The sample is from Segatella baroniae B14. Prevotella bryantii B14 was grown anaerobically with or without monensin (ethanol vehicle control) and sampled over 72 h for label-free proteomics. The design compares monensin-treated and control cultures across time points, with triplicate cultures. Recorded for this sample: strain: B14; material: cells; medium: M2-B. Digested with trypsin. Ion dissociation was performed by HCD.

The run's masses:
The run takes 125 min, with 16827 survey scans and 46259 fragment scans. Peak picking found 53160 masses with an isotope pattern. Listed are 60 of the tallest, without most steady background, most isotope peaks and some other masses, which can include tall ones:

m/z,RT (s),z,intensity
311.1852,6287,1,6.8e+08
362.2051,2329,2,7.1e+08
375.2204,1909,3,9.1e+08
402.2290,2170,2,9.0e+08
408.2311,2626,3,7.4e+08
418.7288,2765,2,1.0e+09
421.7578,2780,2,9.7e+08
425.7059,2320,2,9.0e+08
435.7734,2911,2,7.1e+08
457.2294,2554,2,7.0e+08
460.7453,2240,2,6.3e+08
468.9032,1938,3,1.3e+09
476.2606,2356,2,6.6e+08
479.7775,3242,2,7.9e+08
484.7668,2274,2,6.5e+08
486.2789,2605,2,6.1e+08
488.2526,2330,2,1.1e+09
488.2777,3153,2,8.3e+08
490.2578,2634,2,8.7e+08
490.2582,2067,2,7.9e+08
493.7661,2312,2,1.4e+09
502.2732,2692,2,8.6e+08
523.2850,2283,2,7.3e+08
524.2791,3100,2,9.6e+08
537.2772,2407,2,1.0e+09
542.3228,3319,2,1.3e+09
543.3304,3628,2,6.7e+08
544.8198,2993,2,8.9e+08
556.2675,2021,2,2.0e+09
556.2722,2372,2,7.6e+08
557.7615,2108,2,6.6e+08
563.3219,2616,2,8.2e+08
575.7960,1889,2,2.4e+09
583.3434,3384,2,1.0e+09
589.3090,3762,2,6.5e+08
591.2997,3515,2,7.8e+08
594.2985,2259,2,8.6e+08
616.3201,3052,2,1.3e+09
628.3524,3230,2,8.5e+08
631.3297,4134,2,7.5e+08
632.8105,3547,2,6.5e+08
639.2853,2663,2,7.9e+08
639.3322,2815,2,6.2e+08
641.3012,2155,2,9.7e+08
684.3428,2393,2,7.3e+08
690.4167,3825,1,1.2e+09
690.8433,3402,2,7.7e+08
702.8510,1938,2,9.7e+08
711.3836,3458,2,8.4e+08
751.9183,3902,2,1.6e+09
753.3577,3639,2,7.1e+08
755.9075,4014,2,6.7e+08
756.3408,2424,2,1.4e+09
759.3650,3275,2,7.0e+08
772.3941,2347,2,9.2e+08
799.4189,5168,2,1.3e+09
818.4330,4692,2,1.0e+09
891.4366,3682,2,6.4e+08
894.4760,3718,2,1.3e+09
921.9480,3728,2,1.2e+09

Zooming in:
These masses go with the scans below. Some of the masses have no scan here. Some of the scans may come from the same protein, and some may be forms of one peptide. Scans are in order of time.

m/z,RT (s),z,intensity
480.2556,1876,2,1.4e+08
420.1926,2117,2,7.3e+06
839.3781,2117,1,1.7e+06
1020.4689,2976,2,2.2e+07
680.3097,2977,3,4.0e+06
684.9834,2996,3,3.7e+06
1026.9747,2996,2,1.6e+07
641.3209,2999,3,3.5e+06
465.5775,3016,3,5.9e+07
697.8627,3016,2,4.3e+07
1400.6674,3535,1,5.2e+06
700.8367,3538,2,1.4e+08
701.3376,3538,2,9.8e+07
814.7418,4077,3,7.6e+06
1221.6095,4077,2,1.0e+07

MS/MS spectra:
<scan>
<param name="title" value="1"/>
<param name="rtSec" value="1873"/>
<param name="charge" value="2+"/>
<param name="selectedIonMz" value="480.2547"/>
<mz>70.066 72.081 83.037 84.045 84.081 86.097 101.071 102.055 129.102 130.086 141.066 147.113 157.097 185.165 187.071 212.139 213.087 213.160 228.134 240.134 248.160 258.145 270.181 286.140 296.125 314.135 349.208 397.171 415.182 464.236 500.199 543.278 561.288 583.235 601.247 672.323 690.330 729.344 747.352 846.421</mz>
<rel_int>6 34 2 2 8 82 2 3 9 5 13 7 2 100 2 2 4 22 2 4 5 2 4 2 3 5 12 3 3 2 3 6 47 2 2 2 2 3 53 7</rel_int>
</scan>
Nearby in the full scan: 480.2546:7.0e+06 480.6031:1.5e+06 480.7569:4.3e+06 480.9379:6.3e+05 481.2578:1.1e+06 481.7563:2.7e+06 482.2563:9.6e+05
Fragment annotation: 147.11 -> y1 +K; 248.16 -> y2 +T; 349.21 -> y3 +T; 464.24 -> y4 +D; 561.29 -> y5 +P; 690.33 -> y6 +E; 747.35 -> y7 +G; 846.42 -> y8 +V; 213.16 -> b2 +LV; 270.18 -> b3 +G; 129.10 -> y1-H2O; 130.09 -> y1-NH3; 543.28 -> y5-H2O; 672.32 -> y6-H2O; 729.34 -> y7-H2O; 185.17 -> a2; 157.10 -> int(VG); 187.07 -> int(GE); 213.09 -> int(PD); 286.14 -> int(VGE); 296.13 -> int(PDT-H2O); 314.14 -> int(PDT); 415.18 -> int(PDTT); 70.07 -> immonium P; 72.08 -> immonium V; 84.05 -> immonium E-H2O; 84.08 -> immonium K-NH3; 86.10 -> immonium L/I; 102.06 -> immonium E
Peptide: LVGEPDTTK 0.99

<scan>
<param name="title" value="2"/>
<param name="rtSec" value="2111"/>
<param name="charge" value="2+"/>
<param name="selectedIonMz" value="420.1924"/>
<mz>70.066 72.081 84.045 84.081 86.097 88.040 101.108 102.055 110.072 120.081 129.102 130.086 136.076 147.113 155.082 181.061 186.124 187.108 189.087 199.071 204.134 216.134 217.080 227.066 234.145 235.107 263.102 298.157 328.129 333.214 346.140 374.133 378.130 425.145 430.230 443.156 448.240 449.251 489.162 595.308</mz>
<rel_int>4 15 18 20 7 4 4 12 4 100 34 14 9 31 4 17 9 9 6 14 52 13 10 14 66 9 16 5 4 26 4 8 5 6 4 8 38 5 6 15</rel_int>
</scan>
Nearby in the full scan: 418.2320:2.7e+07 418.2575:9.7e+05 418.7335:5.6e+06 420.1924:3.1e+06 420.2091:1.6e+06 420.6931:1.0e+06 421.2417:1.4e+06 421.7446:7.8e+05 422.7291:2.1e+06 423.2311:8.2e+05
Fragment annotation: 147.11 -> y1 +K; 234.15 -> y2 +S; 333.21 -> y3 +V; 448.24 -> y4 +D; 595.31 -> y5 +F; 298.16 -> y5^2; 129.10 -> y1-H2O; 130.09 -> y1-NH3; 216.13 -> y2-H2O; 430.23 -> y4-H2O; 227.07 -> b2-H2O; 374.13 -> b3-H2O; 489.16 -> b4-H2O; 102.06 -> a1; 217.08 -> a2; 187.11 -> int(VS); 235.11 -> int(DF-CO); 263.10 -> int(DF); 378.13 -> int(DFD); 72.08 -> immonium V; 84.05 -> immonium E-H2O; 84.08 -> immonium K-NH3; 88.04 -> immonium D; 101.11 -> immonium K; 120.08 -> immonium F
Peptide: EDFDVSK 0.99

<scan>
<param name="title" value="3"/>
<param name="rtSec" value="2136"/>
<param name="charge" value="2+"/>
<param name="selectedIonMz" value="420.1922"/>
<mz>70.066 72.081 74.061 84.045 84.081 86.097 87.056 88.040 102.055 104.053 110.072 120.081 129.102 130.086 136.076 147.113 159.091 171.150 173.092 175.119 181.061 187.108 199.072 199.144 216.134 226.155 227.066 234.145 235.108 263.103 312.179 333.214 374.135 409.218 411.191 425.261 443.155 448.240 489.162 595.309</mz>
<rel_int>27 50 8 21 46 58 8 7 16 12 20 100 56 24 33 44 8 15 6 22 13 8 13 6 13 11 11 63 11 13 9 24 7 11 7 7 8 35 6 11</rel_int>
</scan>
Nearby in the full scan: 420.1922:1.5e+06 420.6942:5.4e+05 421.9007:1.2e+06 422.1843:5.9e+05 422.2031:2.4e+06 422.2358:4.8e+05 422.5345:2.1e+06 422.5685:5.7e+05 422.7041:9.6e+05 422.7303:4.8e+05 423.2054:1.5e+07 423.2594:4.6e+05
Same precursor as scan 2 and at about the same time. Shared peaks include that scan's y1, y2, y3, y4 and y5.
Fragment annotation: 147.11 -> y1 +K; 234.15 -> y2 +S; 333.21 -> y3 +V; 448.24 -> y4 +D; 595.31 -> y5 +F; 129.10 -> y1-H2O; 130.09 -> y1-NH3; 216.13 -> y2-H2O; 227.07 -> b2-H2O; 374.14 -> b3-H2O; 489.16 -> b4-H2O; 102.06 -> a1; 411.19 -> prec-H2O^2; 187.11 -> int(VS); 235.11 -> int(DF-CO); 263.10 -> int(DF); 72.08 -> immonium V; 84.05 -> immonium E-H2O; 84.08 -> immonium K-NH3; 88.04 -> immonium D; 120.08 -> immonium F
Peptide: EDFDVSK 0.99

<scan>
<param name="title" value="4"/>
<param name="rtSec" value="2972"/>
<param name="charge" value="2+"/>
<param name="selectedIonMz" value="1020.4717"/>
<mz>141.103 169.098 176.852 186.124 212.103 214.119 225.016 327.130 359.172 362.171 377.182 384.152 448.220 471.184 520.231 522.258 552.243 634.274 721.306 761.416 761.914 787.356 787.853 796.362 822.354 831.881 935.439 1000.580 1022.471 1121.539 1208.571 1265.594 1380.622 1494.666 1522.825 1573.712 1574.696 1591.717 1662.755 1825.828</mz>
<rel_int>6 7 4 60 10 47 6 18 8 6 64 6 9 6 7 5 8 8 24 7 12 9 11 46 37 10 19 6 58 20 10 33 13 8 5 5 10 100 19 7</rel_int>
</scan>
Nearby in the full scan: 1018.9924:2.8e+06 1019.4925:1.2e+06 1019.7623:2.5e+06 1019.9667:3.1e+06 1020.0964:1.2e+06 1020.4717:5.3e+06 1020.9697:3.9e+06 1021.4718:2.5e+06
Fragment annotation: 520.23 -> y4; 634.27 -> y5 +N; 721.31 -> y6 +S; 822.35 -> y7 +T; 935.44 -> y8 +L; 1022.47 -> y9 +S; 1121.54 -> y10 +V; 1208.57 -> y11 +S; 1265.59 -> y12 +G; 1380.62 -> y13 +D; 1494.67 -> y14 +N; 1591.72 -> y15 +P; 796.36 -> y15^2; 1662.76 -> y16 +A; 831.88 -> y16^2; 1825.83 -> y17 +Y; 214.12 -> b2 +NV; 377.18 -> b3 +Y; 448.22 -> b4 +A; 1573.71 -> y15-H2O; 1574.70 -> y15-NH3; 787.36 -> y15-H2O^2; 787.85 -> y15-NH3^2; 359.17 -> b3-H2O; 186.12 -> a2; 141.10 -> int(AP-CO); 169.10 -> int(AP); 212.10 -> int(PN); 327.13 -> int(PND); 384.15 -> int(PNDG); 471.18 -> int(PNDGS)
Peptide: NVYAPNDGSVSLTSNC(cam)ANR selected as M+1 0.99

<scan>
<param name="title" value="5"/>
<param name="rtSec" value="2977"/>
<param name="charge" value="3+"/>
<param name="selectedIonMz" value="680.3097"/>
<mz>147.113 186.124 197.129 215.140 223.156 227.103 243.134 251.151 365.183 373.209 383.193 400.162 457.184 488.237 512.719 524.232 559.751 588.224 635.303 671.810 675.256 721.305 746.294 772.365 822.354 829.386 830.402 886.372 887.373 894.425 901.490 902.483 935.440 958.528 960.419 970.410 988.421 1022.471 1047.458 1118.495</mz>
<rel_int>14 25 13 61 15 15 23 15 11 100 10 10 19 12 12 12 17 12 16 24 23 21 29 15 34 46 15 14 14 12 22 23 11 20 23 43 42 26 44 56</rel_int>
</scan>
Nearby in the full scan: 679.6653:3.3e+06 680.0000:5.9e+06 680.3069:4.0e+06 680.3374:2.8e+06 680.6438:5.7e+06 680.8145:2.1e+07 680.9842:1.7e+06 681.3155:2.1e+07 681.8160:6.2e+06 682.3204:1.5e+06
Fragment annotation: 721.31 -> y6; 822.35 -> y7 +T; 935.44 -> y8 +L; 1022.47 -> y9 +S; 186.12 -> a2
Peptide: NVYAPNDGSVSLTSNC(cam)ANR 0.60 or something else 0.40
Looks chimeric with: ELASMGHFDPEK [z=2] - 147.11 -> y1; 243.13 -> b2; 373.21 -> y3; 488.24 -> y4; 635.30 -> y5; 772.37 -> y6; 829.39 -> y7; 960.42 -> y8; 988.42 -> b9; 1047.46 -> y9; 1118.50 -> y10

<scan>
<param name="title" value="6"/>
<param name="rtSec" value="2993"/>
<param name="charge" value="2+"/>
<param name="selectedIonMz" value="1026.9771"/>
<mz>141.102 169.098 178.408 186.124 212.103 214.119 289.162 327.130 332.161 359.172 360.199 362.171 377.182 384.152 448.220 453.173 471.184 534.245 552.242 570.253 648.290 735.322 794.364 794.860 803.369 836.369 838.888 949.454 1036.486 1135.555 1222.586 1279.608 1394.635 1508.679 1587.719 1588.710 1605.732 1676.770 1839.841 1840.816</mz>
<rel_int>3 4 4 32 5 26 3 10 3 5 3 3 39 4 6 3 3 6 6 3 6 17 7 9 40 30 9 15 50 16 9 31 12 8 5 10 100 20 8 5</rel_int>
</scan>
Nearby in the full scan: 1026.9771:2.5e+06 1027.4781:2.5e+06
Fragment annotation: 289.16 -> y2 +NR; 360.20 -> y3 +A; 534.25 -> y4 +C(pam); 648.29 -> y5 +N; 735.32 -> y6 +S; 836.37 -> y7 +T; 949.45 -> y8 +L; 1036.49 -> y9 +S; 1135.56 -> y10 +V; 1222.59 -> y11 +S; 1279.61 -> y12 +G; 1394.64 -> y13 +D; 1508.68 -> y14 +N; 1605.73 -> y15 +P; 803.37 -> y15^2; 1676.77 -> y16 +A; 838.89 -> y16^2; 1839.84 -> y17 +Y; 214.12 -> b2 +NV; 377.18 -> b3 +Y; 448.22 -> b4 +A; 1587.72 -> y15-H2O; 1588.71 -> y15-NH3; 794.36 -> y15-H2O^2; 794.86 -> y15-NH3^2; 359.17 -> b3-H2O; 186.12 -> a2; 141.10 -> int(AP-CO); 169.10 -> int(AP); 212.10 -> int(PN); 327.13 -> int(PND); 332.16 -> int(YAP); 384.15 -> int(PNDG); 471.18 -> int(PNDGS); 570.25 -> int(PNDGSV)
Peptide: NVYAPNDGSVSLTSNC(pam)ANR 0.90

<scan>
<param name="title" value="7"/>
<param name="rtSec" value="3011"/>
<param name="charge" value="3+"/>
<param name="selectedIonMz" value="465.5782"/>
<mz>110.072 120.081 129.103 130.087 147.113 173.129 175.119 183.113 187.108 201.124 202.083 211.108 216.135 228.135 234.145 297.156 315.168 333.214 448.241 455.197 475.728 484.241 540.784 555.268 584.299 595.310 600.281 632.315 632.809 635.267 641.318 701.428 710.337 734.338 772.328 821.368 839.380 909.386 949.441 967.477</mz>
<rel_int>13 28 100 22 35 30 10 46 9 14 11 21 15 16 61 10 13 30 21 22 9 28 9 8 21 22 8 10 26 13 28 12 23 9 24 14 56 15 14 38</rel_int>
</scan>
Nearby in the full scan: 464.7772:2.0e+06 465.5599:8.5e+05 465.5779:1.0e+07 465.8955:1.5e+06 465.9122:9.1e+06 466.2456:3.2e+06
Against scan 2, this peptide measures about 555.34 Da heavier. Shared peaks include scan 2's y1, y2, y3, y4 and y5.
Fragment annotation: 147.11 -> y1 +K; 234.15 -> y2 +S; 333.21 -> y3 +V; 448.24 -> y4 +D; 595.31 -> y5 +F; 710.34 -> y6 +D; 839.38 -> y7 +E; 967.48 -> y8 +K; 484.24 -> y8^2; 540.78 -> y9^2 +L; 584.30 -> y10^2 +S; 641.32 -> y11^2 +N; 228.14 -> b2 +LN; 315.17 -> b3 +S; 129.10 -> y1-H2O; 130.09 -> y1-NH3; 216.14 -> y2-H2O; 821.37 -> y7-H2O; 475.73 -> y8-NH3^2; 632.32 -> y11-H2O^2; 632.81 -> y11-NH3^2; 211.11 -> b2-NH3; 297.16 -> b3-H2O; 173.13 -> int(SL-CO); 183.11 -> int(SL-H2O); 187.11 -> int(VS); 201.12 -> int(SL); 202.08 -> int(NS); 120.08 -> immonium F
Peptide: LNSLKEDFDVSK 0.99

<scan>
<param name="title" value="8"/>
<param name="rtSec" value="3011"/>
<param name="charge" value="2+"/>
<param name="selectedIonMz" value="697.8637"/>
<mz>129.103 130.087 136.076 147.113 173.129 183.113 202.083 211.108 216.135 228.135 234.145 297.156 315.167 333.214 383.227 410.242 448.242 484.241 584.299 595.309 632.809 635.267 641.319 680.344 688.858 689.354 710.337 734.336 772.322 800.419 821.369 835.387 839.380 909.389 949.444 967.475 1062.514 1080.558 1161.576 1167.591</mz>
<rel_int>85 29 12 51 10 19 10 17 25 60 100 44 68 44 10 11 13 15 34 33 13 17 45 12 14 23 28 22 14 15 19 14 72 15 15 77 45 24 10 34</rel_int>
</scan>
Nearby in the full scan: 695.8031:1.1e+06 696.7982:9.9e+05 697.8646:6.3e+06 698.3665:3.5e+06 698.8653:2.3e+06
Same neutral mass as scan 7, at another charge and at about the same time. Recurring here: that scan's y4, y5, y6, y7, y8, y8^2, y10^2 and y11^2.
Fragment annotation: 147.11 -> y1 +K; 234.15 -> y2 +S; 333.21 -> y3 +V; 448.24 -> y4 +D; 595.31 -> y5 +F; 710.34 -> y6 +D; 839.38 -> y7 +E; 967.48 -> y8 +K; 484.24 -> y8^2; 1080.56 -> y9 +L; 1167.59 -> y10 +S; 584.30 -> y10^2; 641.32 -> y11^2 +N; 228.14 -> b2 +LN; 315.17 -> b3 +S; 800.42 -> b7; 1062.51 -> b9 +FD; 1161.58 -> b10 +V; 129.10 -> y1-H2O; 130.09 -> y1-NH3; 216.14 -> y2-H2O; 821.37 -> y7-H2O; 632.81 -> y11-NH3^2; 211.11 -> b2-NH3; 297.16 -> b3-H2O; 410.24 -> b4-H2O; 688.86 -> prec-H2O^2; 689.35 -> prec-NH3^2; 202.08 -> int(NS)
Peptide: LNSLKEDFDVSK 0.99

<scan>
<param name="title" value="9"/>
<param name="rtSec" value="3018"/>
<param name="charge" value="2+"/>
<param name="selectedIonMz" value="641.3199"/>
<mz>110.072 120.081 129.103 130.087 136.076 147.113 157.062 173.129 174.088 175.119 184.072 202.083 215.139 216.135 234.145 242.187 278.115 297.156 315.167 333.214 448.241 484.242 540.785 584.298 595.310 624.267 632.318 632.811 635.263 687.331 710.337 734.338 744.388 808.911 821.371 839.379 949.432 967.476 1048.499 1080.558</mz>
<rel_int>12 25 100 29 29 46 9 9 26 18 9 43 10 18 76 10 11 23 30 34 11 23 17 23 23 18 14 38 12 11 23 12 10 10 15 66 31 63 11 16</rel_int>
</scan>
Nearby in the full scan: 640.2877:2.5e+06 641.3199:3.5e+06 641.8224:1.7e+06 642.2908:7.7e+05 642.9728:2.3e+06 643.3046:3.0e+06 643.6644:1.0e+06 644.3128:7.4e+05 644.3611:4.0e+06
Relative to scan 7, this peptide measures about 113.09 Da lighter. The peaks in common include scan 7's y4, y5, y6, y7, y8, y8^2, y9^2 and y10^2. Moved by the same mass: that scan's b3 to 202.08 (b2 here).
Fragment annotation: 147.11 -> y1 +K; 234.15 -> y2 +S; 333.21 -> y3 +V; 448.24 -> y4 +D; 595.31 -> y5 +F; 710.34 -> y6 +D; 839.38 -> y7 +E; 967.48 -> y8 +K; 484.24 -> y8^2; 1080.56 -> y9 +L; 540.79 -> y9^2; 584.30 -> y10^2 +S; 202.08 -> b2 +NS; 315.17 -> b3 +L; 687.33 -> b6 +KED; 949.43 -> b8 +FD; 1048.50 -> b9 +V; 129.10 -> y1-H2O; 130.09 -> y1-NH3; 216.14 -> y2-H2O; 821.37 -> y7-H2O; 184.07 -> b2-H2O; 297.16 -> b3-H2O; 174.09 -> a2; 632.32 -> prec-H2O^2; 632.81 -> prec-NH3^2; 242.19 -> int(LK); 120.08 -> immonium F
Peptide: NSLKEDFDVSK 0.99

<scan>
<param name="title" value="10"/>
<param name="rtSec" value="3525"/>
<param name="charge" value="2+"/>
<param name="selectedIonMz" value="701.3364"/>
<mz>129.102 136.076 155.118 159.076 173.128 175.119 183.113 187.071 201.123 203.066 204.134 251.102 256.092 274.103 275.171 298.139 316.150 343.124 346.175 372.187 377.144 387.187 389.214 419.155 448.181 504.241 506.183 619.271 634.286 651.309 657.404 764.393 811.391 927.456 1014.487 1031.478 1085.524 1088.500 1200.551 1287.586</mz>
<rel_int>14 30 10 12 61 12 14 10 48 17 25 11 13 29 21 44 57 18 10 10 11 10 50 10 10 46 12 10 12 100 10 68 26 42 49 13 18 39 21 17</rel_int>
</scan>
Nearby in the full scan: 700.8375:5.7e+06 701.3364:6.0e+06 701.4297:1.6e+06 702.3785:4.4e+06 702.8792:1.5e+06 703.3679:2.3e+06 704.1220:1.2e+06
Fragment annotation: 204.13 -> y2 +GK; 275.17 -> y3 +A; 389.21 -> y4 +N; 504.24 -> y5 +D; 651.31 -> y6 +F; 764.39 -> y7 +I; 927.46 -> y8 +Y; 1014.49 -> y9 +S; 1085.52 -> y10 +A; 1200.55 -> y11 +D; 1287.59 -> y12 +S; 201.12 -> b2 +LS; 316.15 -> b3 +D; 387.19 -> b4 +A; 129.10 -> y1-H2O; 372.19 -> y4-NH3; 634.29 -> y6-NH3; 183.11 -> b2-H2O; 298.14 -> b3-H2O; 619.27 -> b6-H2O; 173.13 -> a2; 159.08 -> int(AS); 187.07 -> int(DA); 203.07 -> int(SD); 251.10 -> int(SY); 256.09 -> int(SDA-H2O); 274.10 -> int(SDA); 377.14 -> int(FDN); 448.18 -> int(FDNA); 136.08 -> immonium Y
Peptide: LSDASYIFDNAGK selected as M+1 0.99

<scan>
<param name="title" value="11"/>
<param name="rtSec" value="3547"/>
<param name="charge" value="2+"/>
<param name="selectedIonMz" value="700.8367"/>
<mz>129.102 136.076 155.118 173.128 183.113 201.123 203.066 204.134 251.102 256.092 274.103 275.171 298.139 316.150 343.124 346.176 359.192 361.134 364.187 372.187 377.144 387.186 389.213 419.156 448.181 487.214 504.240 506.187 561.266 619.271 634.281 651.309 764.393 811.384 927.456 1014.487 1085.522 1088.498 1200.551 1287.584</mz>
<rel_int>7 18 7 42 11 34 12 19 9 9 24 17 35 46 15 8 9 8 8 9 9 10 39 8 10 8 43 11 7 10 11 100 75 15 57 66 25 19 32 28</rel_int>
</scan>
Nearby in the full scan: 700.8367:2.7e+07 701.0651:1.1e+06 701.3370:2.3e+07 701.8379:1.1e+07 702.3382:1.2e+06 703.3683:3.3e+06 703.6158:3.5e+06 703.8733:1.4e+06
Fragment annotation: 204.13 -> y2 +GK; 275.17 -> y3 +A; 389.21 -> y4 +N; 504.24 -> y5 +D; 651.31 -> y6 +F; 764.39 -> y7 +I; 927.46 -> y8 +Y; 1014.49 -> y9 +S; 1085.52 -> y10 +A; 1200.55 -> y11 +D; 1287.58 -> y12 +S; 201.12 -> b2 +LS; 316.15 -> b3 +D; 387.19 -> b4 +A; 129.10 -> y1-H2O; 372.19 -> y4-NH3; 487.21 -> y5-NH3; 634.28 -> y6-NH3; 183.11 -> b2-H2O; 298.14 -> b3-H2O; 619.27 -> b6-H2O; 173.13 -> a2; 359.19 -> a4; 203.07 -> int(SD); 251.10 -> int(SY); 256.09 -> int(SDA-H2O); 274.10 -> int(SDA); 346.18 -> int(SYI-H2O); 361.13 -> int(SDAS); 364.19 -> int(SYI); 377.14 -> int(FDN); 448.18 -> int(FDNA); 136.08 -> immonium Y
Peptide: LSDASYIFDNAGK 0.99

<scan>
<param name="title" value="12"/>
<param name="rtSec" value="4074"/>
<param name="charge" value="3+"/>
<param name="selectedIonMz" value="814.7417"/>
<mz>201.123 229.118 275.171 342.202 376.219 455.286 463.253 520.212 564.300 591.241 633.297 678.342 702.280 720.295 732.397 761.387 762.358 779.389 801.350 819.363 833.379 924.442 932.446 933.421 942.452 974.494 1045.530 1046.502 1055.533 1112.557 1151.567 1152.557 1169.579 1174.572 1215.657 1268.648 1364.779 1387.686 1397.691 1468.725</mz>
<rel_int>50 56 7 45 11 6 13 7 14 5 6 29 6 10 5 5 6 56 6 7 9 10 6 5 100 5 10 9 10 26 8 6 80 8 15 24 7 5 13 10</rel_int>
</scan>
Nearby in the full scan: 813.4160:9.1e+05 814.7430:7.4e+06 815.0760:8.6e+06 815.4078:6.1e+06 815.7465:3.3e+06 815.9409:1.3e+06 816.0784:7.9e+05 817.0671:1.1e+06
Fragment annotation: 275.17 -> y3 +GAK; 376.22 -> y4 +T; 463.25 -> y5 +S; 564.30 -> y6 +T; 678.34 -> y7 +N; 779.39 -> y8 +T; 942.45 -> y9 +Y; 1055.53 -> y10 +I; 1112.56 -> y11 +G; 1169.58 -> y12 +G; 1268.65 -> y13 +V; 1397.69 -> y14 +E; 1468.73 -> y15 +A; 229.12 -> b2 +DL; 342.20 -> b3 +I; 455.29 -> b4 +I; 732.40 -> b7 +GGY; 974.49 -> b10 +GGQ; 1045.53 -> b11 +A; 1174.57 -> b12 +E; 1387.69 -> b15 +VGG; 762.36 -> y8-NH3; 924.44 -> y9-H2O; 1151.57 -> y12-H2O; 1152.56 -> y12-NH3; 201.12 -> a2
Peptide: DLIIGGYGGQAEVGGIYTNTSTGAK 0.99

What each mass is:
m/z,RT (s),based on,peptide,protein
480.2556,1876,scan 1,LVGEPDTTK,Putative lipoprotein (D8DUU5)
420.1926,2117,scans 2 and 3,EDFDVSK,Putative lipoprotein (D8DUU5)
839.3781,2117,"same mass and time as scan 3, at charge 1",EDFDVSK,Putative lipoprotein (D8DUU5)
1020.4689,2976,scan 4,NVYAPNDGSVSLTSNC(cam)ANR selected as M+1,Putative lipoprotein (D8DUU5)
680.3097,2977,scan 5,NVYAPNDGSVSLTSNC(cam)ANR (uncertain),"Putative lipoprotein (D8DUU5), if the peptide is right"
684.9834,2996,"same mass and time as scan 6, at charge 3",NVYAPNDGSVSLTSNC(pam)ANR,Putative lipoprotein (D8DUU5)
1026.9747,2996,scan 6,NVYAPNDGSVSLTSNC(pam)ANR,Putative lipoprotein (D8DUU5)
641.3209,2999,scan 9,NSLKEDFDVSK,Putative lipoprotein (D8DUU5)
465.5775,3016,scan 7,LNSLKEDFDVSK,Putative lipoprotein (D8DUU5)
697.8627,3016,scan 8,LNSLKEDFDVSK,Putative lipoprotein (D8DUU5)
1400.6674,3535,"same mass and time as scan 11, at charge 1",LSDASYIFDNAGK,Putative lipoprotein (D8DUU5)
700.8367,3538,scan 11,LSDASYIFDNAGK,Putative lipoprotein (D8DUU5)
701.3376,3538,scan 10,LSDASYIFDNAGK selected as M+1,Putative lipoprotein (D8DUU5)
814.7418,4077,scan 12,DLIIGGYGGQAEVGGIYTNTSTGAK,Putative lipoprotein (D8DUU5)
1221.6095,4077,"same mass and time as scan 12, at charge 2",DLIIGGYGGQAEVGGIYTNTSTGAK,Putative lipoprotein (D8DUU5)

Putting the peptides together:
- Scans 1, 2, 3, 4, 6, 7, 8, 9, 10, 11 and 12: 7 peptides of Putative lipoprotein (PBR_1848, D8DUU5, Segatella baroniae). These scans cover residues 123-147, 163-196 and 212-230 of its 284 residues. Scan 5 may belong here too.